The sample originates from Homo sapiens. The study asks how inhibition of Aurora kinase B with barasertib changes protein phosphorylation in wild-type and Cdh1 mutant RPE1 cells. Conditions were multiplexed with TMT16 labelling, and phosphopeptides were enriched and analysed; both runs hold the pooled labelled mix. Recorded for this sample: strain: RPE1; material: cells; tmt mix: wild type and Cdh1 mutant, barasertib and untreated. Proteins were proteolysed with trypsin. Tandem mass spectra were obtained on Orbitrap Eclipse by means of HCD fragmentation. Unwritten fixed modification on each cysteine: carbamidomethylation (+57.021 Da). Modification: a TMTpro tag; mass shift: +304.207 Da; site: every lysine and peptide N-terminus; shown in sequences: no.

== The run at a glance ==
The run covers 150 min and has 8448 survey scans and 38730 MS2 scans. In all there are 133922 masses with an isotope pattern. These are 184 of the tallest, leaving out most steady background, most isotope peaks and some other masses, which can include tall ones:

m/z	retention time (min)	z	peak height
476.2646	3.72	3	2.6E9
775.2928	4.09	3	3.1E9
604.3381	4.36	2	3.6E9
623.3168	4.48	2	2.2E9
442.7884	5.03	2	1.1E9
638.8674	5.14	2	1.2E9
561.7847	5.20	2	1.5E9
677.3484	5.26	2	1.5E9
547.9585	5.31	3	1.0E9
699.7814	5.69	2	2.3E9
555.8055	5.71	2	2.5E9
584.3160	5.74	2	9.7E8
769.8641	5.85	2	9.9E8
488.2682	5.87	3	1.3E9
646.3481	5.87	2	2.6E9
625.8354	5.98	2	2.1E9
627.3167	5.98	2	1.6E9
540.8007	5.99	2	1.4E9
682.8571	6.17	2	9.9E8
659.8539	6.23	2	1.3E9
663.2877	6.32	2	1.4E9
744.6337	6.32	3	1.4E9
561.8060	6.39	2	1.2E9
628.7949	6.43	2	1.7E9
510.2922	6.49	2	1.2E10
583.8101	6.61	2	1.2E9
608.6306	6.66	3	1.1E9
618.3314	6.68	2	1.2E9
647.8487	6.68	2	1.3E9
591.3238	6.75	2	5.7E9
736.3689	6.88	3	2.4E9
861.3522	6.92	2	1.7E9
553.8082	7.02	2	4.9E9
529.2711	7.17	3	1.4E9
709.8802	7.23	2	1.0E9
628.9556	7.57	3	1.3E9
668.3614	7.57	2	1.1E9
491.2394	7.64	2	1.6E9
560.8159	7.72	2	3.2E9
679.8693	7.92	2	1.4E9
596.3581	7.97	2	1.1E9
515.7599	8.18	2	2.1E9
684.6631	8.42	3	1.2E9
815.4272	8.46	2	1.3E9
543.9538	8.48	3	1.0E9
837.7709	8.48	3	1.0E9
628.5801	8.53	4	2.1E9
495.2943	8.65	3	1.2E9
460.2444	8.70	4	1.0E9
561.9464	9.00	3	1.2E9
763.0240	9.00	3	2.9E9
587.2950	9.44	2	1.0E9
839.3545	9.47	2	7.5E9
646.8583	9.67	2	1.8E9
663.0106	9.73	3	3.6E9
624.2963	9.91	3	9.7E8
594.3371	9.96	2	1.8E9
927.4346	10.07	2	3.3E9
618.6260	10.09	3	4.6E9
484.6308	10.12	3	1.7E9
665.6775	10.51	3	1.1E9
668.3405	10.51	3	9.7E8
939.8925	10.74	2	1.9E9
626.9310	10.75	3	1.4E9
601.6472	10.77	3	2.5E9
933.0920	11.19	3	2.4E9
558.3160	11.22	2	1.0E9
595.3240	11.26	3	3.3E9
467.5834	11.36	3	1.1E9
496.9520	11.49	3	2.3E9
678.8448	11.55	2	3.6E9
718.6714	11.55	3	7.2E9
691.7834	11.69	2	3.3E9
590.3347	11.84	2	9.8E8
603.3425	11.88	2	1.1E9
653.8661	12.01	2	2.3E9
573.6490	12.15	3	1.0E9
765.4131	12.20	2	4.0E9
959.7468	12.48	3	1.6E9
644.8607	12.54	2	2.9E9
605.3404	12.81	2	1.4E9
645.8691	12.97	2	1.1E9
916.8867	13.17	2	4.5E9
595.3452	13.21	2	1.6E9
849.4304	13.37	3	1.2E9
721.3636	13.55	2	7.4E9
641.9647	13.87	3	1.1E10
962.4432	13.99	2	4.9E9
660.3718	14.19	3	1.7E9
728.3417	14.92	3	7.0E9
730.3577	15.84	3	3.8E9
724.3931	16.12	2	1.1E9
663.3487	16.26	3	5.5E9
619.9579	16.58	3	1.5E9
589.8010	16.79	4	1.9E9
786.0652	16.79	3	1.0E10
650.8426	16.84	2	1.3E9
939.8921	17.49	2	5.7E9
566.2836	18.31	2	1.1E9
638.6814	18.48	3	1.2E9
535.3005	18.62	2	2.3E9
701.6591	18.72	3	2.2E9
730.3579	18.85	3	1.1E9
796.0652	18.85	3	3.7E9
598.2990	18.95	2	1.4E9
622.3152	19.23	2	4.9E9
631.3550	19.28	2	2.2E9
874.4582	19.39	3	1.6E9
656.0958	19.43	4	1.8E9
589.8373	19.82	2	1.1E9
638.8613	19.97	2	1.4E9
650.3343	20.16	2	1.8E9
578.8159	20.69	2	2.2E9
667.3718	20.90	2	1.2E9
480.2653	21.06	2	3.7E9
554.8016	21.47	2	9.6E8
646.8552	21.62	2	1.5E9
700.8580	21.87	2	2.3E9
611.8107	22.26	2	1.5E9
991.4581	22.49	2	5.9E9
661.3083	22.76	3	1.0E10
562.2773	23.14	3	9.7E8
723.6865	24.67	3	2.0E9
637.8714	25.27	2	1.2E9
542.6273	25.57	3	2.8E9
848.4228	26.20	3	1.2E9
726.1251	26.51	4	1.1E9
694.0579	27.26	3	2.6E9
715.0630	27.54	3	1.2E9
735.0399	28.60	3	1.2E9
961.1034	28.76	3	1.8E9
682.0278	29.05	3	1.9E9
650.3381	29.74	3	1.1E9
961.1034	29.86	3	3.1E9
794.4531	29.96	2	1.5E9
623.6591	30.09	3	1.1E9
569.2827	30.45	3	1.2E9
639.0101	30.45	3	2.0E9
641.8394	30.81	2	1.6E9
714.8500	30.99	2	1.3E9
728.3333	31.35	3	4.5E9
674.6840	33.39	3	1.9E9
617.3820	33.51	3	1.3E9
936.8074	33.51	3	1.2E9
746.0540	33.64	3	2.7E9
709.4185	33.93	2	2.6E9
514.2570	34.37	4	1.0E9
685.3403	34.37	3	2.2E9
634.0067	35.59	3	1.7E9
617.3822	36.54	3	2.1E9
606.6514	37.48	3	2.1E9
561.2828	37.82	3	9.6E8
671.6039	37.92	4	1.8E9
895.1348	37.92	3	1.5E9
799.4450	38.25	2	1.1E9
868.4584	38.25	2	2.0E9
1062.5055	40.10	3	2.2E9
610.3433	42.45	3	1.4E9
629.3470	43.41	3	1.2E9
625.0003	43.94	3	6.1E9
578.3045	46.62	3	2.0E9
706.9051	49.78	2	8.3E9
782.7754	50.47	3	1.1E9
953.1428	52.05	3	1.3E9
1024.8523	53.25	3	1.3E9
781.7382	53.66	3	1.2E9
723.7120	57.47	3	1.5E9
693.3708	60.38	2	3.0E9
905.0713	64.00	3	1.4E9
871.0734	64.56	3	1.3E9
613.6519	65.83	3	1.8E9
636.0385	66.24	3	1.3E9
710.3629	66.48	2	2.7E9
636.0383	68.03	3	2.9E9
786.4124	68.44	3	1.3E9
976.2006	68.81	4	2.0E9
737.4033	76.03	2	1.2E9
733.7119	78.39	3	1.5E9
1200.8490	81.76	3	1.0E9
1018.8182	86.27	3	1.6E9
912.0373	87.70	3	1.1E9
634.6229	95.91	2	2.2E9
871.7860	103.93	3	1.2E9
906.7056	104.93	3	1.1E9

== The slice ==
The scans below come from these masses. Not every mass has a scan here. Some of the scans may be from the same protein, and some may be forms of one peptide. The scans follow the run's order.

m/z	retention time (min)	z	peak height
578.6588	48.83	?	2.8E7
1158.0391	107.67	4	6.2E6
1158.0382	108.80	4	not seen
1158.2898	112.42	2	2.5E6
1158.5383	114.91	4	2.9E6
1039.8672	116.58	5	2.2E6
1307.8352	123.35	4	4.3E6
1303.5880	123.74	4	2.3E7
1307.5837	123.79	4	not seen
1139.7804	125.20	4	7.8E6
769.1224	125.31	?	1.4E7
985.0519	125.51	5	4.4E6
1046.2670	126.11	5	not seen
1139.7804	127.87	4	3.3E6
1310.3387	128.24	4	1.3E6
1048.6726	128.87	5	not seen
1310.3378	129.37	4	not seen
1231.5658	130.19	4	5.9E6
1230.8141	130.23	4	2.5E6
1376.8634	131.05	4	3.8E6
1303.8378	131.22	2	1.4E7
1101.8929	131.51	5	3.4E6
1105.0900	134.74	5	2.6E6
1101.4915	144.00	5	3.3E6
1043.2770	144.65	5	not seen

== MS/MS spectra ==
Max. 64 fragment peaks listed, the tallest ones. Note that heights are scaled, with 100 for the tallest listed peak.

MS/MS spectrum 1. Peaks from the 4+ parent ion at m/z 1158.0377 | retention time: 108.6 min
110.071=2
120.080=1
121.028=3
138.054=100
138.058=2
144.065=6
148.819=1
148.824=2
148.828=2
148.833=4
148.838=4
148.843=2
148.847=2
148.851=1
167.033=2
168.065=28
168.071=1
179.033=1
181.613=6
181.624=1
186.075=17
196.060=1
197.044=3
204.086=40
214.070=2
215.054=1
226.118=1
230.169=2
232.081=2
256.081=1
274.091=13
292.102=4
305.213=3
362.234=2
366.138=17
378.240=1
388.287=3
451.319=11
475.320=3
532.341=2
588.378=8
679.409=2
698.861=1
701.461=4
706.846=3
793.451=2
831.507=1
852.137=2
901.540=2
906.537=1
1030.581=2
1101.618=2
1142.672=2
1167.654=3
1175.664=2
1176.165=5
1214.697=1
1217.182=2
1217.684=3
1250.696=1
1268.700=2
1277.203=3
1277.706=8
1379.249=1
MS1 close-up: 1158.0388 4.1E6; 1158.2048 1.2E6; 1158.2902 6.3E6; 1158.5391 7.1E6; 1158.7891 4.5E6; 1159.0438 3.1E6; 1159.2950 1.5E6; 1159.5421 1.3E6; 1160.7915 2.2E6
Annotated peaks: {"y1": 451.319, "y2": 588.378, "y3": 701.461, "y5": 901.540, "y6": 1030.581, "y7": 1101.618, "y8": 1214.697, "b1": 362.234, "b2": 475.320, "b3": 532.341, "b4": 679.409, "b5": 793.451, "b6": 906.537, "ox HexNAc fragment": 138.054, "ox HexNAc fragment": 144.065, "ox HexNAc-2H2O": 168.065, "ox HexNAc-H2O": 186.075, "ox HexNAc": 204.086, "ox NeuAc-H2O": 274.091, "ox NeuAc": 292.102, "ox HexHexNAc": 366.138, "Y0 2+": 1175.664, "Y1 2+": 1277.203, "imm(H)": 110.071, "imm(F)": 120.080, "whole tag": 305.213, "Y0 2+ iso1": 1176.165, "Y1 2+ iso1": 1277.706}
Proposed sequence: GLGFN(+2278.81)LTELAEAEIHK (probable, 90%)
Protein: Alpha-1-antiproteinase (SERPINA1, P34955, Bos taurus), a common contaminant

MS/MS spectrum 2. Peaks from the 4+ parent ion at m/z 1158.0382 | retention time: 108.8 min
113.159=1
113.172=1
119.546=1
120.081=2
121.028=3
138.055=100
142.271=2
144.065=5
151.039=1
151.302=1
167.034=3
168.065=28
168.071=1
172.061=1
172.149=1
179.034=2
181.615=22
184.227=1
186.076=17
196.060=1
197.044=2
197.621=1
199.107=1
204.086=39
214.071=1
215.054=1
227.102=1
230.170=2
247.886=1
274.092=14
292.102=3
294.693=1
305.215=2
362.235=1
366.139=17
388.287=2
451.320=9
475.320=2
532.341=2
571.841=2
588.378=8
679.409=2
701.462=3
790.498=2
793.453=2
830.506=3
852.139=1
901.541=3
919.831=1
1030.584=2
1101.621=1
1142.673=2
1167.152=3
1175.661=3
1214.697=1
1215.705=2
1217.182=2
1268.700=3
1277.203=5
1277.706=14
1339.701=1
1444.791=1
Annotated peaks: {"y1": 451.320, "y2": 588.378, "y2 2+": 294.693, "y3": 701.462, "y4": 830.506, "y5": 901.541, "y6": 1030.584, "y7": 1101.621, "y8": 1214.697, "y10": 1444.791, "b1": 362.235, "b2": 475.320, "b3": 532.341, "b4": 679.409, "b5": 793.453, "ox HexNAc fragment": 138.055, "ox HexNAc fragment": 144.065, "ox HexNAc-2H2O": 168.065, "ox HexNAc-H2O": 186.076, "ox HexNAc": 204.086, "ox NeuAc-H2O": 274.092, "ox NeuAc": 292.102, "ox HexHexNAc": 366.139, "Y0 2+": 1175.661, "Y1 2+": 1277.203, "imm(F)": 120.081, "whole tag": 305.215, "y8 iso1": 1215.705, "Y1 2+ iso1": 1277.706}
Proposed sequence: GLGFN(+2278.81)LTELAEAEIHK (probable, 90%)
Protein: Alpha-1-antiproteinase (SERPINA1, P34955, Bos taurus), a common contaminant

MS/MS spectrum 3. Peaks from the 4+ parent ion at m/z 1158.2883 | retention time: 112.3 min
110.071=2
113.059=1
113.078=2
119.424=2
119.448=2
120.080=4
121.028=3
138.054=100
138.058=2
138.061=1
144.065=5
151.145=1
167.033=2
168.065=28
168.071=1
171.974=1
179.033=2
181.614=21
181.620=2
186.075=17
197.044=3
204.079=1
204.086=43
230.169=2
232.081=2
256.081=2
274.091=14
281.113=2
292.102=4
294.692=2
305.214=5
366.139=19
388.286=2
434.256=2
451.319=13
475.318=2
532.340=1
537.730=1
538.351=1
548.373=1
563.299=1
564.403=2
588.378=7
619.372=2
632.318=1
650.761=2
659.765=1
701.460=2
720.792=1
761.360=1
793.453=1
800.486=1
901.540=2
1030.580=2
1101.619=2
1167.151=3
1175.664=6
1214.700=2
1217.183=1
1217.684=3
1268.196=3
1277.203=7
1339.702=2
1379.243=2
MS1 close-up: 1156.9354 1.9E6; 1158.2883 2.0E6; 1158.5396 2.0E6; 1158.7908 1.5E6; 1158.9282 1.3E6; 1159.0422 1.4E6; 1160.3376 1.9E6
Annotated peaks: {"y1": 451.319, "y2": 588.378, "y2 2+": 294.692, "y3": 701.460, "y5": 901.540, "y6": 1030.580, "y7": 1101.619, "y8": 1214.700, "b2": 475.318, "b3": 532.340, "b5": 793.453, "ox HexNAc fragment": 138.054, "ox HexNAc fragment": 144.065, "ox HexNAc-2H2O": 168.065, "ox HexNAc-H2O": 186.075, "ox HexNAc": 204.086, "ox NeuAc-H2O": 274.091, "ox NeuAc": 292.102, "ox HexHexNAc": 366.139, "Y0 2+": 1175.664, "Y1 2+": 1277.203, "imm(H)": 110.071, "imm(F)": 120.080, "whole tag": 305.214}
Proposed sequence: GLGFN(+2278.81)LTELAEAEIHK with an M+1 precursor (probable, 90%)
Protein: Alpha-1-antiproteinase (SERPINA1, P34955, Bos taurus), a common contaminant

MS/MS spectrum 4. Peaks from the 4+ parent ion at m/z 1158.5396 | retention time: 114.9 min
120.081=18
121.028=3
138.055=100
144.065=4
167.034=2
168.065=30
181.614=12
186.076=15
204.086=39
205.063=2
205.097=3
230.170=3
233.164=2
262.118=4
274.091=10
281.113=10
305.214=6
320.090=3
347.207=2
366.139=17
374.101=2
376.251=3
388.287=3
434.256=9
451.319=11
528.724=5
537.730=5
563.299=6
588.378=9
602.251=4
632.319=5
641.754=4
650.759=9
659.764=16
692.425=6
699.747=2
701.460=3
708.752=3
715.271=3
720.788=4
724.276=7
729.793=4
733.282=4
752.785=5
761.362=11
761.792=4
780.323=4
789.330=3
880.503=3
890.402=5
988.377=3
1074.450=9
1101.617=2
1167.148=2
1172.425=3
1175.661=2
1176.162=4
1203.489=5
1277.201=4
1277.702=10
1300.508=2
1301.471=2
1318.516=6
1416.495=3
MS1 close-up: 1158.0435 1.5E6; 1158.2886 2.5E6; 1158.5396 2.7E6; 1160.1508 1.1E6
Annotated peaks: {"y1": 451.319, "y2": 588.378, "y3": 701.460, "y7": 1101.617, "ox HexNAc fragment": 138.055, "ox HexNAc fragment": 144.065, "ox HexNAc-2H2O": 168.065, "ox HexNAc-H2O": 186.076, "ox HexNAc": 204.086, "ox NeuAc-H2O": 274.091, "ox HexHexNAc": 366.139, "Y0 2+": 1175.661, "Y1 2+": 1277.201, "internal GF": 205.097, "internal FN": 262.118, "imm(F)": 120.081, "whole tag": 305.214, "Y0 2+ iso1": 1176.162, "Y1 2+ iso1": 1277.702}
Proposed sequence: GLGFN(+2278.81)LTELAEAEIHK with an M+2 precursor (probable, 90%)
Protein: Alpha-1-antiproteinase (SERPINA1, P34955, Bos taurus), a common contaminant

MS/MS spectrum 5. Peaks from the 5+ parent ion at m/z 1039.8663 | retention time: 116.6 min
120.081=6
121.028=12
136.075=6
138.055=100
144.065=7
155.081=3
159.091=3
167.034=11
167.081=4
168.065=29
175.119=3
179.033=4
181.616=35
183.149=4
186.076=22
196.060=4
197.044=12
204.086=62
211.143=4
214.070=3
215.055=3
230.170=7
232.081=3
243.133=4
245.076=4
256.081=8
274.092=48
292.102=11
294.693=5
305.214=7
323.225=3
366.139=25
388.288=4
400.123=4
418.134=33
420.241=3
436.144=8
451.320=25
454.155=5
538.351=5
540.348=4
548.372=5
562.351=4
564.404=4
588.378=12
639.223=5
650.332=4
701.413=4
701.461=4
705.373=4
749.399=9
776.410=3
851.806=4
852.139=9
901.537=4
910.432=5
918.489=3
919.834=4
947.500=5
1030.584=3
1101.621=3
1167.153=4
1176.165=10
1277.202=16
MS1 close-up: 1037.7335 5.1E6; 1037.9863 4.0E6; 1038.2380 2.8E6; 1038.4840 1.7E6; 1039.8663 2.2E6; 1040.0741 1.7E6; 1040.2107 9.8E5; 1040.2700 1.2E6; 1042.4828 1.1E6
Annotated peaks: no ion series assigned
Proposed sequence: unidentified

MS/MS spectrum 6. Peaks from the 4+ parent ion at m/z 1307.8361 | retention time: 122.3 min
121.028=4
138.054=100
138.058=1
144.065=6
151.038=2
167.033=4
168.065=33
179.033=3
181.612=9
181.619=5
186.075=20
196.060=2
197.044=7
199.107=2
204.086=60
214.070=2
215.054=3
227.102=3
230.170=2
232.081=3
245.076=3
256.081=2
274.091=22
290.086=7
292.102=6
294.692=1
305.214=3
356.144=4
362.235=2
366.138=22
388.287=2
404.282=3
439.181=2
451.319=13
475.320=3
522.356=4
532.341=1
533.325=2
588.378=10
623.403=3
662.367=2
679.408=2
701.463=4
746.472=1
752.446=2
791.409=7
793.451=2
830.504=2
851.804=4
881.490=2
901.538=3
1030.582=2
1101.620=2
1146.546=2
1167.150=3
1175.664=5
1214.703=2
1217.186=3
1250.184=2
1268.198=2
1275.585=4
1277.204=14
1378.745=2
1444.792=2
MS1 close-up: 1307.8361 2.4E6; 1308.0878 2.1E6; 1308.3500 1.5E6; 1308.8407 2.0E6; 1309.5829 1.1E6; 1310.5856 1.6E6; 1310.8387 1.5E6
Annotated peaks: {"y1": 451.319, "y2": 588.378, "y2 2+": 294.692, "y3": 701.463, "y4": 830.504, "y5": 901.538, "y6": 1030.582, "y7": 1101.620, "y8": 1214.703, "y10": 1444.792, "b1": 362.235, "b2": 475.320, "b3": 532.341, "b4": 679.408, "b5": 793.451, "ox HexNAc fragment": 138.054, "ox HexNAc fragment": 144.065, "ox HexNAc-2H2O": 168.065, "ox HexNAc-H2O": 186.075, "ox HexNAc": 204.086, "ox NeuAc-H2O": 274.091, "ox NeuAc": 292.102, "ox HexHexNAc": 366.138, "Y1 3+": 851.804, "Y0 2+": 1175.664, "Y1 2+": 1277.204, "Y2 2+": 1378.745, "whole tag": 305.214}
Proposed sequence: GLGFNLTELAEAEIHK with an N-glycan of about 2878 Da, composition not settled (probable, 90%)
Protein: Alpha-1-antiproteinase (SERPINA1, P34955, Bos taurus), a common contaminant

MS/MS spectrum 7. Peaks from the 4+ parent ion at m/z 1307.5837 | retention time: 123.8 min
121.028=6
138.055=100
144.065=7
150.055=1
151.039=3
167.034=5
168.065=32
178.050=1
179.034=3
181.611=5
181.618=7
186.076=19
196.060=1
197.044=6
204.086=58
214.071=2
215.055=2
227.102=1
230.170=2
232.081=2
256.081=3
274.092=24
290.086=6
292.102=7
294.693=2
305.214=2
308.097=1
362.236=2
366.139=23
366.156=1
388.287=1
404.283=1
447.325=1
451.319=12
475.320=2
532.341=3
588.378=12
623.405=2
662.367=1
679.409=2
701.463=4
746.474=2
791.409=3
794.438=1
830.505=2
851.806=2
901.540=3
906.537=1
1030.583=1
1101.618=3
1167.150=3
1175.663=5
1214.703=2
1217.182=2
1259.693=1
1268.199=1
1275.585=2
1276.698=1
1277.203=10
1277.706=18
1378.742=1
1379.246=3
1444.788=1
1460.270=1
Annotated peaks: {"y1": 451.319, "y2": 588.378, "y2 2+": 294.693, "y3": 701.463, "y4": 830.505, "y5": 901.540, "y6": 1030.583, "y7": 1101.618, "y8": 1214.703, "y10": 1444.788, "b1": 362.236, "b2": 475.320, "b3": 532.341, "b4": 679.409, "b6": 906.537, "a2": 447.325, "ox HexNAc fragment": 138.055, "ox HexNAc fragment": 144.065, "ox HexNAc-2H2O": 168.065, "ox HexNAc-H2O": 186.076, "ox HexNAc": 204.086, "ox NeuAc-H2O": 274.092, "ox NeuGc-H2O": 290.086, "ox NeuAc": 292.102, "ox NeuGc": 308.097, "ox HexHexNAc": 366.139, "Y1 3+": 851.806, "Y0 2+": 1175.663, "Y1 2+": 1277.203, "Y2 2+": 1378.742, "whole tag": 305.214, "Y1 2+ iso1": 1277.706, "Y2 2+ iso1": 1379.246}
Proposed sequence: GLGFN(+2876.99)LTELAEAEIHK (probable, 90%)
Protein: Alpha-1-antiproteinase (SERPINA1, P34955, Bos taurus), a common contaminant

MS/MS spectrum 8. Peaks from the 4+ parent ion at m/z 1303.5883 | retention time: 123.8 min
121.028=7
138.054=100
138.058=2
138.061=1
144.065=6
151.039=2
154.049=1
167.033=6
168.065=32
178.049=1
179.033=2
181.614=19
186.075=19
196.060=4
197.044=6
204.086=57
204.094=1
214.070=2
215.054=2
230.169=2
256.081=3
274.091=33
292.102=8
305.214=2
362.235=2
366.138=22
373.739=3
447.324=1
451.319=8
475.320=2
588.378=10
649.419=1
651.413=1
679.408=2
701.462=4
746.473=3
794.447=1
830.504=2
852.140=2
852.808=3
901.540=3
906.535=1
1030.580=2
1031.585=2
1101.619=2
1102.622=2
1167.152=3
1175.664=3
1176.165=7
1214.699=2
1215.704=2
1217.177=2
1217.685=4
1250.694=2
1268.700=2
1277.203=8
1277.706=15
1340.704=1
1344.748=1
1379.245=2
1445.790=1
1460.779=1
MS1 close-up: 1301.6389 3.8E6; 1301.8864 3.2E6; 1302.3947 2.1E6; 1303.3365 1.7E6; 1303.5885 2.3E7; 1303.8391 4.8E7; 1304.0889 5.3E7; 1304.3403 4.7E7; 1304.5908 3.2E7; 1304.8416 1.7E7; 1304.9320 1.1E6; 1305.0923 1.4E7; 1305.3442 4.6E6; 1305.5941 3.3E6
Annotated peaks: {"y1": 451.319, "y2": 588.378, "y3": 701.462, "y4": 830.504, "y5": 901.540, "y6": 1030.580, "y7": 1101.619, "y8": 1214.699, "b1": 362.235, "b2": 475.320, "b4": 679.408, "b6": 906.535, "a2": 447.324, "a4": 651.413, "ox HexNAc fragment": 138.054, "ox HexNAc fragment": 144.065, "ox HexNAc-2H2O": 168.065, "ox HexNAc-H2O": 186.075, "ox HexNAc": 204.086, "ox NeuAc-H2O": 274.091, "ox NeuAc": 292.102, "ox HexHexNAc": 366.138, "Y0 2+": 1175.664, "Y1 2+": 1277.203, "whole tag": 305.214, "y7 iso1": 1102.622, "Y0 2+ iso1": 1176.165, "y8 iso1": 1215.704, "Y1 2+ iso1": 1277.706}
Proposed sequence: GLGFN(+2861.00)LTELAEAEIHK (probable, 90%)
Protein: Alpha-1-antiproteinase (SERPINA1, P34955, Bos taurus), a common contaminant

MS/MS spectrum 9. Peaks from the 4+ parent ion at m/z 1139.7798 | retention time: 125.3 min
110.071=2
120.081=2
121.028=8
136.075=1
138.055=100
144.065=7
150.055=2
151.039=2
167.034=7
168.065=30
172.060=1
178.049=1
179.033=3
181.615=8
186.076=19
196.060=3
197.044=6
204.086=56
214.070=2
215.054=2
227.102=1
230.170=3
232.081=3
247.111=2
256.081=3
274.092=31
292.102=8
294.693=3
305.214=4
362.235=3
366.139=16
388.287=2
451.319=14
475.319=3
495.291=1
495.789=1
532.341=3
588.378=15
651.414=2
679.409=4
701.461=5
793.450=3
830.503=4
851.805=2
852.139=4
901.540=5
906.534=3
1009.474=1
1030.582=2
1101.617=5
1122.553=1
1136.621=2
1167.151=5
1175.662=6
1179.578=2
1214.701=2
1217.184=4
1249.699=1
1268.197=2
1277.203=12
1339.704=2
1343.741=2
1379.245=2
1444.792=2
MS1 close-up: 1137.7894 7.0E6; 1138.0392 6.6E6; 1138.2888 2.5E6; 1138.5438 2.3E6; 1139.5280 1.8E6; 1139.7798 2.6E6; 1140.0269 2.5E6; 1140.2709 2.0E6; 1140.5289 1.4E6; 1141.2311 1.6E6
Annotated peaks: {"y1": 451.319, "y2": 588.378, "y2 2+": 294.693, "y3": 701.461, "y4": 830.503, "y5": 901.540, "y6": 1030.582, "y7": 1101.617, "y8": 1214.701, "y9": 1343.741, "y10": 1444.792, "b1": 362.235, "b2": 475.319, "b3": 532.341, "b4": 679.409, "b5": 793.450, "b6": 906.534, "b8": 1136.621, "b9": 1249.699, "a4": 651.414, "ox HexNAc fragment": 138.055, "ox HexNAc fragment": 144.065, "ox HexNAc-2H2O": 168.065, "ox HexNAc-H2O": 186.076, "ox HexNAc": 204.086, "ox NeuAc-H2O": 274.092, "ox NeuAc": 292.102, "ox HexHexNAc": 366.139, "Y1 3+": 851.805, "Y0 2+": 1175.662, "Y1 2+": 1277.203, "imm(H)": 110.071, "imm(F)": 120.081, "whole tag": 305.214, "Y1 3+ iso1": 852.139}
Proposed sequence: GLGFN(+2204.77)LTELAEAEIHK with an M+1 precursor (probable, 90%)
Protein: Alpha-1-antiproteinase (SERPINA1, P34955, Bos taurus), a common contaminant

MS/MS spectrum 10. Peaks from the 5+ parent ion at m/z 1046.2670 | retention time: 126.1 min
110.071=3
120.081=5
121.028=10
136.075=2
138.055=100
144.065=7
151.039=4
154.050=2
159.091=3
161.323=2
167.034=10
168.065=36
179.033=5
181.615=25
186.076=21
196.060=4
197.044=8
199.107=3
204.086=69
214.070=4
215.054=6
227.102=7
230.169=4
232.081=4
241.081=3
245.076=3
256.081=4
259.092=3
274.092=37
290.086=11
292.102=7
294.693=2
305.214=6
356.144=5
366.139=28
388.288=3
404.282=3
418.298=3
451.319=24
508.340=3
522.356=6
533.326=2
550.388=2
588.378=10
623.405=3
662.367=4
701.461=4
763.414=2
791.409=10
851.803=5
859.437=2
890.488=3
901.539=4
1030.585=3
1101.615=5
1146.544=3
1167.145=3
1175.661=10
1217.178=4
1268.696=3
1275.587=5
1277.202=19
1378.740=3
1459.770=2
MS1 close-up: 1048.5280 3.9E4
Annotated peaks: {"y1": 451.319, "y2": 588.378, "y2 2+": 294.693, "y3": 701.461, "y5": 901.539, "y6": 1030.585, "y7": 1101.615, "ox HexNAc fragment": 138.055, "ox HexNAc fragment": 144.065, "ox HexNAc-2H2O": 168.065, "ox HexNAc-H2O": 186.076, "ox HexNAc": 204.086, "ox NeuAc-H2O": 274.092, "ox NeuGc-H2O": 290.086, "ox NeuAc": 292.102, "ox HexHexNAc": 366.139, "Y1 3+": 851.803, "Y0 2+": 1175.661, "Y1 2+": 1277.202, "Y2 2+": 1378.740, "Y3 2+": 1459.770, "imm(H)": 110.071, "imm(F)": 120.081, "whole tag": 305.214}
Proposed sequence: GLGFN(+2876.99)LTELAEAEIHK (probable, 90%)
Protein: Alpha-1-antiproteinase (SERPINA1, P34955, Bos taurus), a common contaminant

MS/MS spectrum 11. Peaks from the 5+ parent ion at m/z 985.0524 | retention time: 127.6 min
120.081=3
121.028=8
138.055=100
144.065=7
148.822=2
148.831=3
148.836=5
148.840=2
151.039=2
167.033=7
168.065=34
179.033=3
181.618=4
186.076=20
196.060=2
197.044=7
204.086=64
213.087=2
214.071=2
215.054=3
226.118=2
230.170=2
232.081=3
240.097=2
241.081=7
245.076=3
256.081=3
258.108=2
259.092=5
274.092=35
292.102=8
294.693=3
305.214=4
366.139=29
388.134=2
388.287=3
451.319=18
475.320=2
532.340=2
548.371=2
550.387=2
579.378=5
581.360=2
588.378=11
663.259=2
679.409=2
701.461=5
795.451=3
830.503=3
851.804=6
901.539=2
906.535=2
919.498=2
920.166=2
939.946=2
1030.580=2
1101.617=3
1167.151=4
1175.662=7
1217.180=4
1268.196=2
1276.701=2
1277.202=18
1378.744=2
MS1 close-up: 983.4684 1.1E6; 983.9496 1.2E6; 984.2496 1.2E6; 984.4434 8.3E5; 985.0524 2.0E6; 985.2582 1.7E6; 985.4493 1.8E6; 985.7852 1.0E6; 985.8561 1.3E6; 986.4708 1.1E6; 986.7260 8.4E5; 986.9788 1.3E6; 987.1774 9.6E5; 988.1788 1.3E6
Annotated peaks: {"y1": 451.319, "y2": 588.378, "y2 2+": 294.693, "y3": 701.461, "y4": 830.503, "y5": 901.539, "y6": 1030.580, "y7": 1101.617, "b2": 475.320, "b3": 532.340, "b4": 679.409, "b6": 906.535, "ox HexNAc fragment": 138.055, "ox HexNAc fragment": 144.065, "ox HexNAc-2H2O": 168.065, "ox HexNAc-H2O": 186.076, "ox HexNAc": 204.086, "ox NeuAc-H2O": 274.092, "ox NeuAc": 292.102, "ox HexHexNAc": 366.139, "Y1 3+": 851.804, "Y2 3+": 919.498, "Y0 2+": 1175.662, "Y1 2+": 1277.202, "Y2 2+": 1378.744, "imm(F)": 120.081, "whole tag": 305.214}
Proposed sequence: GLGFN(+2569.90)LTELAEAEIHK with an M+1 precursor (probable, 90%)
Protein: Alpha-1-antiproteinase (SERPINA1, P34955, Bos taurus), a common contaminant

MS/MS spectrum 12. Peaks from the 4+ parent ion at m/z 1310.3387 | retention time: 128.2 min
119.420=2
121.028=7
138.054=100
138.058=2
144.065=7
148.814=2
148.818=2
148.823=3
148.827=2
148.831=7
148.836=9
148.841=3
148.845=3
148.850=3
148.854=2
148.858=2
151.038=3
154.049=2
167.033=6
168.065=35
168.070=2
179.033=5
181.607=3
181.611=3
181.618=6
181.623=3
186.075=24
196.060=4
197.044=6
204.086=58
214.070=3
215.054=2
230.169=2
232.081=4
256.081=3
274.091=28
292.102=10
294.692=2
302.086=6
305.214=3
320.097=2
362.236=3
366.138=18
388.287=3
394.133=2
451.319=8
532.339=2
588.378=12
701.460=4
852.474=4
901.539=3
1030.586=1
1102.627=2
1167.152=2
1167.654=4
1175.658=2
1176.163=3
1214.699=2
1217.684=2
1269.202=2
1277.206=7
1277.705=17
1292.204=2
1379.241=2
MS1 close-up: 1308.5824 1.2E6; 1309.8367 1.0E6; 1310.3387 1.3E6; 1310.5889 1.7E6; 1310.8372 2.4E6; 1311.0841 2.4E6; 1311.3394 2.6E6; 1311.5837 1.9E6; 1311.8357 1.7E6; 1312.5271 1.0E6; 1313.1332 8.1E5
Annotated peaks: {"y1": 451.319, "y2": 588.378, "y2 2+": 294.692, "y3": 701.460, "y5": 901.539, "y6": 1030.586, "y8": 1214.699, "b1": 362.236, "b3": 532.339, "ox HexNAc fragment": 138.054, "ox HexNAc fragment": 144.065, "ox HexNAc-2H2O": 168.065, "ox HexNAc-H2O": 186.075, "ox HexNAc": 204.086, "ox NeuAc-H2O": 274.091, "ox NeuAc": 292.102, "ox HexHexNAc": 366.138, "Y0 2+": 1175.658, "Y1 2+": 1277.206, "whole tag": 305.214, "Y0 2+ iso1": 1176.163, "Y1 2+ iso1": 1277.705}
Proposed sequence: GLGFNLTELAEAEIHK plus an N-glycan near 2887 Da; its composition is open, taking the precursor as the M+1 isotope peak (probable, 90%)
Protein: Alpha-1-antiproteinase (SERPINA1, P34955, Bos taurus), a common contaminant

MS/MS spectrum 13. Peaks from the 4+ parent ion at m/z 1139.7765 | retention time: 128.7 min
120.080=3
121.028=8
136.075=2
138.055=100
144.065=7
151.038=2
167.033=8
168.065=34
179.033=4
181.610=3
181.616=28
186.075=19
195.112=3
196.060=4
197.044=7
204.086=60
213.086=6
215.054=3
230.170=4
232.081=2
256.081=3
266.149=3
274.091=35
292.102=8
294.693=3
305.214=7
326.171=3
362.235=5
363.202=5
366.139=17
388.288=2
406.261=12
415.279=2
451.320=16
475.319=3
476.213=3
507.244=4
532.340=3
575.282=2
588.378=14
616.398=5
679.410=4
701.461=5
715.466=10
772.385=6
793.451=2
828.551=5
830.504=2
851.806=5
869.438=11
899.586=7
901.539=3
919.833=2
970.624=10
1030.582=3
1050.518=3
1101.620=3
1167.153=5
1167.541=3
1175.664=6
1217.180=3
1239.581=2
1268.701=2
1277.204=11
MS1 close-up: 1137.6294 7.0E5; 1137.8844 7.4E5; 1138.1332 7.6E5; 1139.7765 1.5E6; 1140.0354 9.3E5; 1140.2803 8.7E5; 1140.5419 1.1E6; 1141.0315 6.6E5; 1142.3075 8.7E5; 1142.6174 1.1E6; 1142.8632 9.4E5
Annotated peaks: {"y1": 451.320, "y2": 588.378, "y2 2+": 294.693, "y3": 701.461, "y4": 830.504, "y5": 901.539, "y6": 1030.582, "y7": 1101.620, "b1": 362.235, "b2": 475.319, "b3": 532.340, "b4": 679.410, "b5": 793.451, "ox HexNAc fragment": 138.055, "ox HexNAc fragment": 144.065, "ox HexNAc-2H2O": 168.065, "ox HexNAc-H2O": 186.075, "ox HexNAc": 204.086, "ox NeuAc-H2O": 274.091, "ox NeuAc": 292.102, "ox HexHexNAc": 366.139, "Y1 3+": 851.806, "Y0 2+": 1175.664, "Y1 2+": 1277.204, "imm(F)": 120.080, "whole tag": 305.214}
Proposed sequence: GLGFN(+2204.77)LTELAEAEIHK with an M+1 precursor (probable, 90%)
Protein: Alpha-1-antiproteinase (SERPINA1, P34955, Bos taurus), a common contaminant

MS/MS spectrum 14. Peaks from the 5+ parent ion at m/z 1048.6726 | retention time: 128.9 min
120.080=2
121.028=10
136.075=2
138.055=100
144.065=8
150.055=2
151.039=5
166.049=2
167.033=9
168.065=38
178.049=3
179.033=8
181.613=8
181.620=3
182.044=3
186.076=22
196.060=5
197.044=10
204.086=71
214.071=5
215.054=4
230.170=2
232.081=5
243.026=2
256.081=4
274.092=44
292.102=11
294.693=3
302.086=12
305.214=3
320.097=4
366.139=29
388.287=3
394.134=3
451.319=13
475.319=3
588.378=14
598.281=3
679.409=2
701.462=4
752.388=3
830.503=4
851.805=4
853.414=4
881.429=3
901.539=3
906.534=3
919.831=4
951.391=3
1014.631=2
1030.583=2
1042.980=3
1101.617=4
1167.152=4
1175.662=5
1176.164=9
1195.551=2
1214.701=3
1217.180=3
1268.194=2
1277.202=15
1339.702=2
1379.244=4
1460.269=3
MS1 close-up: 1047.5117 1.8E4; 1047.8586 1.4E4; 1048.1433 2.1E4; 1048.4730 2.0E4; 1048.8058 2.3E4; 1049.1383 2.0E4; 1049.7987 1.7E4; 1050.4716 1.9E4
Annotated peaks: {"y1": 451.319, "y2": 588.378, "y2 2+": 294.693, "y3": 701.462, "y4": 830.503, "y5": 901.539, "y6": 1030.583, "y7": 1101.617, "y8": 1214.701, "b2": 475.319, "b4": 679.409, "b6": 906.534, "ox HexNAc fragment": 138.055, "ox HexNAc fragment": 144.065, "ox HexNAc-2H2O": 168.065, "ox HexNAc-H2O": 186.076, "ox HexNAc": 204.086, "ox NeuAc-H2O": 274.092, "ox NeuAc": 292.102, "ox HexHexNAc": 366.139, "Y1 3+": 851.805, "Y0 2+": 1175.662, "Y1 2+": 1277.202, "imm(F)": 120.080, "whole tag": 305.214, "Y0 2+ iso1": 1176.164}
Proposed sequence: GLGFNLTELAEAEIHK plus an N-glycan near 2887 Da; its composition is open, taking the precursor as the M+2 isotope peak (probable, 90%)
Protein: Alpha-1-antiproteinase (SERPINA1, P34955, Bos taurus), a common contaminant

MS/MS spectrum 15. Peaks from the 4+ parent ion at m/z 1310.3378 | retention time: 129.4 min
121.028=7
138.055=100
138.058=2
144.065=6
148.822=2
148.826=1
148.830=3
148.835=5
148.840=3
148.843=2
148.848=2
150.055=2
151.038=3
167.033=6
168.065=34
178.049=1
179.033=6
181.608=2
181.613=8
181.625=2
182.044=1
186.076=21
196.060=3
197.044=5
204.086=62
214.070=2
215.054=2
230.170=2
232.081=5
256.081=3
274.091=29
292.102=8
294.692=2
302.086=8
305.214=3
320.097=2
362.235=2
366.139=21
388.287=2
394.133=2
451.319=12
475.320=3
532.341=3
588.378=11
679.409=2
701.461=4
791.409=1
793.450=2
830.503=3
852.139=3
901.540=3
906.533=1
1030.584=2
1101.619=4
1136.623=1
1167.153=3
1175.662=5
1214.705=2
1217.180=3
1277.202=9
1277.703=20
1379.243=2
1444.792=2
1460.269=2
Annotated peaks: {"y1": 451.319, "y2": 588.378, "y2 2+": 294.692, "y3": 701.461, "y4": 830.503, "y5": 901.540, "y6": 1030.584, "y7": 1101.619, "y8": 1214.705, "y10": 1444.792, "b1": 362.235, "b2": 475.320, "b3": 532.341, "b4": 679.409, "b5": 793.450, "b6": 906.533, "b8": 1136.623, "ox HexNAc fragment": 138.055, "ox HexNAc fragment": 144.065, "ox HexNAc-2H2O": 168.065, "ox HexNAc-H2O": 186.076, "ox HexNAc": 204.086, "ox NeuAc-H2O": 274.091, "ox NeuAc": 292.102, "ox HexHexNAc": 366.139, "Y0 2+": 1175.662, "Y1 2+": 1277.202, "whole tag": 305.214, "Y1 2+ iso1": 1277.703}
Proposed sequence: GLGFNLTELAEAEIHK carrying about 2887 Da of N-glycan of unsettled composition, taking the precursor as the M+1 isotope peak (probable, 90%)
Protein: Alpha-1-antiproteinase (SERPINA1, P34955, Bos taurus), a common contaminant

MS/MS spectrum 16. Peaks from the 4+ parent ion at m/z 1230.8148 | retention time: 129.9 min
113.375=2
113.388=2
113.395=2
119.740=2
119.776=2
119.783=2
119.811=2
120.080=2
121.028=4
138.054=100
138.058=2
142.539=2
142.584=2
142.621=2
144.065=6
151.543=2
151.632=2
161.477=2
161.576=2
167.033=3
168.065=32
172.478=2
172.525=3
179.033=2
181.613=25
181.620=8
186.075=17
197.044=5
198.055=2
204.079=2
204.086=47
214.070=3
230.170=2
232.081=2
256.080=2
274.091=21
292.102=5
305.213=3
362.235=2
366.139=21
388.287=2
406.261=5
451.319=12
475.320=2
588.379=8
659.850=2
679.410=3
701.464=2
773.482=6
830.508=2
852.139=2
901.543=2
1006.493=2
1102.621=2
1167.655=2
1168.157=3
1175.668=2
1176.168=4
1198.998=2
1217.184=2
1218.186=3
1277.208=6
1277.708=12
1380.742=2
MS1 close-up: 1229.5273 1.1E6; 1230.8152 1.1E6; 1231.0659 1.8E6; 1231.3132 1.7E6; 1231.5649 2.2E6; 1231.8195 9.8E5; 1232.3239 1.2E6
Annotated peaks: {"y1": 451.319, "y2": 588.379, "y3": 701.464, "y4": 830.508, "y5": 901.543, "b1": 362.235, "b2": 475.320, "b4": 679.410, "ox HexNAc fragment": 138.054, "ox HexNAc fragment": 144.065, "ox HexNAc-2H2O": 168.065, "ox HexNAc-H2O": 186.075, "ox HexNAc": 204.086, "ox NeuAc-H2O": 274.091, "ox NeuAc": 292.102, "ox HexHexNAc": 366.139, "Y0 2+": 1175.668, "Y1 2+": 1277.208, "imm(F)": 120.080, "whole tag": 305.213, "Y0 2+ iso1": 1176.168, "Y1 2+ iso1": 1277.708}
Proposed sequence: GLGFN(+2569.90)LTELAEAEIHK (probable, 90%)
Protein: Alpha-1-antiproteinase (SERPINA1, P34955, Bos taurus), a common contaminant

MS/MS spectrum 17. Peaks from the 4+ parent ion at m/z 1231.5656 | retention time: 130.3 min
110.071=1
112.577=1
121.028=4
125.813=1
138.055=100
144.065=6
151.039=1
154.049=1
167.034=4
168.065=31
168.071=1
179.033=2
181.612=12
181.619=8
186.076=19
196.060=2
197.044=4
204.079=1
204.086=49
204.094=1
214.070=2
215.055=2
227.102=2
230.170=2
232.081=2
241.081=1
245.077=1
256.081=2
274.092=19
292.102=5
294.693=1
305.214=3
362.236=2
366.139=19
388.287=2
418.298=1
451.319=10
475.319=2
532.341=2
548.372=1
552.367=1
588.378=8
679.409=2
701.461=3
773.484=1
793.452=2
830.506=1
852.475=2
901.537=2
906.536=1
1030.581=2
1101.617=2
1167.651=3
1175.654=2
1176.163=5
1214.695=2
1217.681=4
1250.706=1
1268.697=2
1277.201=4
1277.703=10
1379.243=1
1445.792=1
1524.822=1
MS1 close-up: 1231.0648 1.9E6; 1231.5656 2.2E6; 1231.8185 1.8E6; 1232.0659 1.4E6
Annotated peaks: {"y1": 451.319, "y2": 588.378, "y2 2+": 294.693, "y3": 701.461, "y4": 830.506, "y5": 901.537, "y6": 1030.581, "y7": 1101.617, "y8": 1214.695, "b1": 362.236, "b2": 475.319, "b3": 532.341, "b4": 679.409, "b5": 793.452, "b6": 906.536, "ox HexNAc fragment": 138.055, "ox HexNAc fragment": 144.065, "ox HexNAc-2H2O": 168.065, "ox HexNAc-H2O": 186.076, "ox HexNAc": 204.086, "ox NeuAc-H2O": 274.092, "ox NeuAc": 292.102, "ox HexHexNAc": 366.139, "Y0 2+": 1175.654, "Y1 2+": 1277.201, "imm(H)": 110.071, "whole tag": 305.214, "Y0 2+ iso1": 1176.163, "Y1 2+ iso1": 1277.703}
Proposed sequence: GLGFNLTELAEAEIHK carrying about 2571 Da of N-glycan of unsettled composition, taking the precursor as the M+2 isotope peak (probable, 90%)
Protein: Alpha-1-antiproteinase (SERPINA1, P34955, Bos taurus), a common contaminant

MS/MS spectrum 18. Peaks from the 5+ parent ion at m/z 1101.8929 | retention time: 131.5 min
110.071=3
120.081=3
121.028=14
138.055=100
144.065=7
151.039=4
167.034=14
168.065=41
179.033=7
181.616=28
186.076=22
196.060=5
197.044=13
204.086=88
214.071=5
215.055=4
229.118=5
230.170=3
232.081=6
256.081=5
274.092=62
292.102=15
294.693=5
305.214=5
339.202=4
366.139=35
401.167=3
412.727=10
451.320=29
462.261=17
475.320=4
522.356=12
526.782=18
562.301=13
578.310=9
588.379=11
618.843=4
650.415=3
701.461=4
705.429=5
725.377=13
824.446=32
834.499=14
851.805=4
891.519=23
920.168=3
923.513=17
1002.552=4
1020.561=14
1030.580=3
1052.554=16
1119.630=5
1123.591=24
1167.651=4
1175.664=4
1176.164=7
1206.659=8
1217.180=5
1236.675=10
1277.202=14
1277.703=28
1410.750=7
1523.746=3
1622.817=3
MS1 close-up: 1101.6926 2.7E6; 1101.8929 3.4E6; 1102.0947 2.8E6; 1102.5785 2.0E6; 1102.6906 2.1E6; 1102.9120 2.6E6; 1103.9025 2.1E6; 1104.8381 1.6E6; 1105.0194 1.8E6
Annotated peaks: {"y1": 451.320, "y2": 588.379, "y2 2+": 294.693, "y3": 701.461, "y6": 1030.580, "b2": 475.320, "ox HexNAc fragment": 138.055, "ox HexNAc fragment": 144.065, "ox HexNAc-2H2O": 168.065, "ox HexNAc-H2O": 186.076, "ox HexNAc": 204.086, "ox NeuAc-H2O": 274.092, "ox NeuAc": 292.102, "ox HexHexNAc": 366.139, "Y1 3+": 851.805, "Y0 2+": 1175.664, "Y1 2+": 1277.202, "internal AEAE": 401.167, "imm(H)": 110.071, "imm(F)": 120.081, "whole tag": 305.214, "Y0 2+ iso1": 1176.164, "Y1 2+ iso1": 1277.703}
Proposed sequence: GLGFNLTELAEAEIHK plus an N-glycan near 3155 Da; its composition is open (probable, 90%)
Protein: Alpha-1-antiproteinase (SERPINA1, P34955, Bos taurus), a common contaminant

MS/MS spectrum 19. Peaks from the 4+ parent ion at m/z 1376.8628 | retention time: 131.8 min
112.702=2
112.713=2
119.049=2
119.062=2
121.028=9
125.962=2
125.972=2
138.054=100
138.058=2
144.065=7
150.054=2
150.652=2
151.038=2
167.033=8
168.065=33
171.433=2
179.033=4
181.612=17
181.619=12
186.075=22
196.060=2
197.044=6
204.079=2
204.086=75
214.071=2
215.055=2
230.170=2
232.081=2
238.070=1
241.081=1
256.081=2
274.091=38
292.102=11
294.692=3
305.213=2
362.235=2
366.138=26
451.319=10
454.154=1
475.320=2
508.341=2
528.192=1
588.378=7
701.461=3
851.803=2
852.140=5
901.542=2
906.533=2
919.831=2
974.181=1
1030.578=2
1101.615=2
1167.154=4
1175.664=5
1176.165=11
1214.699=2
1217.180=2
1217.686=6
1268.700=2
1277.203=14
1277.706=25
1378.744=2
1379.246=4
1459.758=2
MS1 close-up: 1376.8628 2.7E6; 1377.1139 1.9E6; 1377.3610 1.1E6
Annotated peaks: {"y1": 451.319, "y2": 588.378, "y2 2+": 294.692, "y3": 701.461, "y5": 901.542, "y6": 1030.578, "y7": 1101.615, "y8": 1214.699, "b1": 362.235, "b2": 475.320, "b6": 906.533, "ox HexNAc fragment": 138.054, "ox HexNAc fragment": 144.065, "ox HexNAc-2H2O": 168.065, "ox HexNAc-H2O": 186.075, "ox HexNAc": 204.086, "ox NeuAc-H2O": 274.091, "ox NeuAc": 292.102, "ox HexHexNAc": 366.138, "ox Hex2HexNAc": 528.192, "Y1 3+": 851.803, "Y0 2+": 1175.664, "Y1 2+": 1277.203, "Y2 2+": 1378.744, "Y3 2+": 1459.758, "whole tag": 305.213, "Y1 3+ iso1": 852.140, "Y0 2+ iso1": 1176.165, "Y1 2+ iso1": 1277.706, "Y2 2+ iso1": 1379.246}
Proposed sequence: GLGFN(+3152.10)LTELAEAEIHK with an M+2 precursor (probable, 90%)
Protein: Alpha-1-antiproteinase (SERPINA1, P34955, Bos taurus), a common contaminant

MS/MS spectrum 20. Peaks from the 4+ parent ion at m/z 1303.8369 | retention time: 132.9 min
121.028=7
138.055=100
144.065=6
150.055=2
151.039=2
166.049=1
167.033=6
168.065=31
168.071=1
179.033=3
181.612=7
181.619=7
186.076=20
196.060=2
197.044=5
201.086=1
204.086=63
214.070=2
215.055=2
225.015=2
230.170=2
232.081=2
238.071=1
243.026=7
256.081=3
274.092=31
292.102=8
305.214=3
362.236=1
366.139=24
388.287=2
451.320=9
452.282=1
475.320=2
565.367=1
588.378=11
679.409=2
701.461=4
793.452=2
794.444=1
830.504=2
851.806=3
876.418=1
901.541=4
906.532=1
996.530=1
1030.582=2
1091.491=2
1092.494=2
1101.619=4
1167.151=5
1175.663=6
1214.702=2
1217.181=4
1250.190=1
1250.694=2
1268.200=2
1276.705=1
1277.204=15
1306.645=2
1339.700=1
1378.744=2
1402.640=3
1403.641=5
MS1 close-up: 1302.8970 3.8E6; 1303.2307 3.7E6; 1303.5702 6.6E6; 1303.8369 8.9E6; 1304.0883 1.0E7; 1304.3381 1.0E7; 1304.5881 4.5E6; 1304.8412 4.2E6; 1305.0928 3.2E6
Annotated peaks: {"y1": 451.320, "y2": 588.378, "y3": 701.461, "y4": 830.504, "y5": 901.541, "y6": 1030.582, "y7": 1101.619, "y8": 1214.702, "b1": 362.236, "b2": 475.320, "b4": 679.409, "b5": 793.452, "b6": 906.532, "ox HexNAc fragment": 138.055, "ox HexNAc fragment": 144.065, "ox HexNAc-2H2O": 168.065, "ox HexNAc-H2O": 186.076, "ox HexNAc": 204.086, "ox NeuAc-H2O": 274.092, "ox NeuAc": 292.102, "ox HexHexNAc": 366.139, "Y1 3+": 851.806, "Y0 2+": 1175.663, "Y1 2+": 1277.204, "Y2 2+": 1378.744, "internal AE": 201.086, "whole tag": 305.214}
Proposed sequence: GLGFN(+2861.00)LTELAEAEIHK with an M+1 precursor (probable, 90%)
Protein: Alpha-1-antiproteinase (SERPINA1, P34955, Bos taurus), a common contaminant

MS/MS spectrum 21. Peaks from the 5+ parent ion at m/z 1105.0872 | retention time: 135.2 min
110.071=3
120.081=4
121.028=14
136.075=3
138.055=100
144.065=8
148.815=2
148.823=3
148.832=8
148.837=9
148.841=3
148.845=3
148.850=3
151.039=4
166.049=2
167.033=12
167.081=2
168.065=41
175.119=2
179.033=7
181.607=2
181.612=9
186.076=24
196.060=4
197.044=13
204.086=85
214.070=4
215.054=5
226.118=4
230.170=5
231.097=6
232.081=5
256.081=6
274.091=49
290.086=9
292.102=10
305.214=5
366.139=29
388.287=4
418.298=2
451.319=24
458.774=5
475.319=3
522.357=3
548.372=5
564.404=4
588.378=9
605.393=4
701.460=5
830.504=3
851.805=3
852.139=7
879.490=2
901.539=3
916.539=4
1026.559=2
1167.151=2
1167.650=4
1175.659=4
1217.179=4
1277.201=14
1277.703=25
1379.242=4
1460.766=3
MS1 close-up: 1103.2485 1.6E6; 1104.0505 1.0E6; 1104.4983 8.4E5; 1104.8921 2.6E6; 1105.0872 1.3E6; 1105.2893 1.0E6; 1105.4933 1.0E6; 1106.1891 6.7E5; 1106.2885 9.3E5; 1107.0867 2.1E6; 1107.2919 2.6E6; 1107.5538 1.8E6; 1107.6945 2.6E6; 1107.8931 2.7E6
Annotated peaks: {"y1": 451.319, "y2": 588.378, "y3": 701.460, "y4": 830.504, "y5": 901.539, "b2": 475.319, "ox HexNAc fragment": 138.055, "ox HexNAc fragment": 144.065, "ox HexNAc-2H2O": 168.065, "ox HexNAc-H2O": 186.076, "ox HexNAc": 204.086, "ox NeuAc-H2O": 274.091, "ox NeuAc": 292.102, "ox HexHexNAc": 366.139, "Y1 3+": 851.805, "Y0 2+": 1175.659, "Y1 2+": 1277.201, "internal TE": 231.097, "imm(H)": 110.071, "imm(F)": 120.081, "whole tag": 305.214, "Y1 3+ iso1": 852.139, "Y1 2+ iso1": 1277.703}
Proposed sequence: GLGFNLTELAEAEIHK carrying about 3171 Da of N-glycan of unsettled composition (probable, 90%)
Protein: Alpha-1-antiproteinase (SERPINA1, P34955, Bos taurus), a common contaminant

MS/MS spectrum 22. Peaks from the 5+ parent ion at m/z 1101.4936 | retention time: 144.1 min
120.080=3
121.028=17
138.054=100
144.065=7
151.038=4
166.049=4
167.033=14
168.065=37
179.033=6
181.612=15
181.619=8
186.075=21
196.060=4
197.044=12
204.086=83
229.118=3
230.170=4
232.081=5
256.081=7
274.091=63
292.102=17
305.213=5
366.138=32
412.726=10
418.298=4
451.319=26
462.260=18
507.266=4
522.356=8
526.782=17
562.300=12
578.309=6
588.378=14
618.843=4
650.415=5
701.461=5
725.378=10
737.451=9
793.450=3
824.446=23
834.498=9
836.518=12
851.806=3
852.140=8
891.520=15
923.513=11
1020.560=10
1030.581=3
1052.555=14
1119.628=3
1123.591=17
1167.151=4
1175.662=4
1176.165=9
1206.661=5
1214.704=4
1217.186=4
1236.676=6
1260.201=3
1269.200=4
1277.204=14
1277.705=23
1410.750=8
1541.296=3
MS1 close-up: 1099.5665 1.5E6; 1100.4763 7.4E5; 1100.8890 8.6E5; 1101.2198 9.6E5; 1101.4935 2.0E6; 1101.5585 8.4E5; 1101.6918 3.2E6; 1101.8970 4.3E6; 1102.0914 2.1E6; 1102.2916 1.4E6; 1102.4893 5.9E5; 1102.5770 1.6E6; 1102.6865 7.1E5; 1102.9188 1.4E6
Annotated peaks: {"y1": 451.319, "y2": 588.378, "y3": 701.461, "y6": 1030.581, "y8": 1214.704, "b5": 793.450, "ox HexNAc fragment": 138.054, "ox HexNAc fragment": 144.065, "ox HexNAc-2H2O": 168.065, "ox HexNAc-H2O": 186.075, "ox HexNAc": 204.086, "ox NeuAc-H2O": 274.091, "ox NeuAc": 292.102, "ox HexHexNAc": 366.138, "Y1 3+": 851.806, "Y0 2+": 1175.662, "Y1 2+": 1277.204, "imm(F)": 120.080, "whole tag": 305.213, "Y1 3+ iso1": 852.140, "Y0 2+ iso1": 1176.165, "Y1 2+ iso1": 1277.705}
Proposed sequence: GLGFN(+3152.10)LTELAEAEIHK with an M+1 precursor (probable, 90%)
Protein: Alpha-1-antiproteinase (SERPINA1, P34955, Bos taurus), a common contaminant

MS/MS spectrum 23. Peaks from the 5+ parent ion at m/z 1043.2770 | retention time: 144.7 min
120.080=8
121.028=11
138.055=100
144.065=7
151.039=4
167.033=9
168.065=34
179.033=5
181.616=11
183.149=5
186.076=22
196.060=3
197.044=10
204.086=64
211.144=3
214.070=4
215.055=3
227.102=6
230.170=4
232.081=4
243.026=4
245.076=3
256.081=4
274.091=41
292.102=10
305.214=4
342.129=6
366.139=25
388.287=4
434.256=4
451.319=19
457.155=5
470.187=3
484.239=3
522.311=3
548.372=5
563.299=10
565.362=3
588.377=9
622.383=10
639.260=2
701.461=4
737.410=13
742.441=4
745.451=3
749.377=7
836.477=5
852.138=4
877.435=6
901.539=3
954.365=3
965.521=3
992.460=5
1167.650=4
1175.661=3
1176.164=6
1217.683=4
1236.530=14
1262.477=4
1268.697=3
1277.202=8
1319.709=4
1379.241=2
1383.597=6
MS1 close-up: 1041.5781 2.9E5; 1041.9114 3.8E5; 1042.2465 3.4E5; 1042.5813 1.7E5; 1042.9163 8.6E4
Annotated peaks: {"y1": 451.319, "y2": 588.377, "y3": 701.461, "y5": 901.539, "ox HexNAc fragment": 138.055, "ox HexNAc fragment": 144.065, "ox HexNAc-2H2O": 168.065, "ox HexNAc-H2O": 186.076, "ox HexNAc": 204.086, "ox NeuAc-H2O": 274.091, "ox NeuAc": 292.102, "ox HexHexNAc": 366.139, "Y0 2+": 1175.661, "Y1 2+": 1277.202, "imm(F)": 120.080, "whole tag": 305.214, "Y0 2+ iso1": 1176.164}
Proposed sequence: GLGFN(+2861.00)LTELAEAEIHK with an M+1 precursor (probable, 90%)
Protein: Alpha-1-antiproteinase (SERPINA1, P34955, Bos taurus), a common contaminant

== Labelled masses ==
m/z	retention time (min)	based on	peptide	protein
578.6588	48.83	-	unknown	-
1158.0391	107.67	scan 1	GLGFN(+2278.81)LTELAEAEIHK	SERPINA1 of Bos taurus, a contaminant
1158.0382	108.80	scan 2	GLGFN(+2278.81)LTELAEAEIHK	SERPINA1 of Bos taurus, a contaminant
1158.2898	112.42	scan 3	GLGFN(+2278.81)LTELAEAEIHK with an M+1 precursor	SERPINA1 of Bos taurus, a contaminant
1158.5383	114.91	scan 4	GLGFN(+2278.81)LTELAEAEIHK with an M+2 precursor	SERPINA1 of Bos taurus, a contaminant
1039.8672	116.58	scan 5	unknown	-
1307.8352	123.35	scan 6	GLGFNLTELAEAEIHK carrying about 2878 Da of N-glycan of unsettled composition	SERPINA1 of Bos taurus, a contaminant
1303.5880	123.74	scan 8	GLGFN(+2861.00)LTELAEAEIHK	SERPINA1 of Bos taurus, a contaminant
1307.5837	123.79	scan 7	GLGFN(+2876.99)LTELAEAEIHK	SERPINA1 of Bos taurus, a contaminant
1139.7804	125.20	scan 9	GLGFN(+2204.77)LTELAEAEIHK with an M+1 precursor	SERPINA1 of Bos taurus, a contaminant
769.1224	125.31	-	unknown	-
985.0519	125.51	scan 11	GLGFN(+2569.90)LTELAEAEIHK with an M+1 precursor	SERPINA1 of Bos taurus, a contaminant
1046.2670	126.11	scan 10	GLGFN(+2876.99)LTELAEAEIHK	SERPINA1 of Bos taurus, a contaminant
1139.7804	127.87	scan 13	GLGFN(+2204.77)LTELAEAEIHK with an M+1 precursor	SERPINA1 of Bos taurus, a contaminant
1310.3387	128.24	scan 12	GLGFNLTELAEAEIHK carrying about 2887 Da of N-glycan of unsettled composition, taking the precursor as the M+1 isotope peak	SERPINA1 of Bos taurus, a contaminant
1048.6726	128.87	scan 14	GLGFNLTELAEAEIHK with an N-glycan of about 2887 Da, composition not settled, taking the precursor as the M+2 isotope peak	SERPINA1 of Bos taurus, a contaminant
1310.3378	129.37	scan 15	GLGFNLTELAEAEIHK carrying about 2887 Da of N-glycan of unsettled composition, taking the precursor as the M+1 isotope peak	SERPINA1 of Bos taurus, a contaminant
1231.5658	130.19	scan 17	GLGFNLTELAEAEIHK with an N-glycan of about 2571 Da, composition not settled, taking the precursor as the M+2 isotope peak	SERPINA1 of Bos taurus, a contaminant
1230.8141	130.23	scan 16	GLGFN(+2569.90)LTELAEAEIHK	SERPINA1 of Bos taurus, a contaminant
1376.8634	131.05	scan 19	GLGFN(+3152.10)LTELAEAEIHK with an M+2 precursor	SERPINA1 of Bos taurus, a contaminant
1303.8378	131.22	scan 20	GLGFN(+2861.00)LTELAEAEIHK with an M+1 precursor	SERPINA1 of Bos taurus, a contaminant
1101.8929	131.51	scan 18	GLGFNLTELAEAEIHK carrying about 3155 Da of N-glycan of unsettled composition	SERPINA1 of Bos taurus, a contaminant
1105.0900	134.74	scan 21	GLGFNLTELAEAEIHK carrying about 3171 Da of N-glycan of unsettled composition	SERPINA1 of Bos taurus, a contaminant
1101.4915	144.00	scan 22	GLGFN(+3152.10)LTELAEAEIHK with an M+1 precursor	SERPINA1 of Bos taurus, a contaminant
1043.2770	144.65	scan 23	GLGFN(+2861.00)LTELAEAEIHK with an M+1 precursor	SERPINA1 of Bos taurus, a contaminant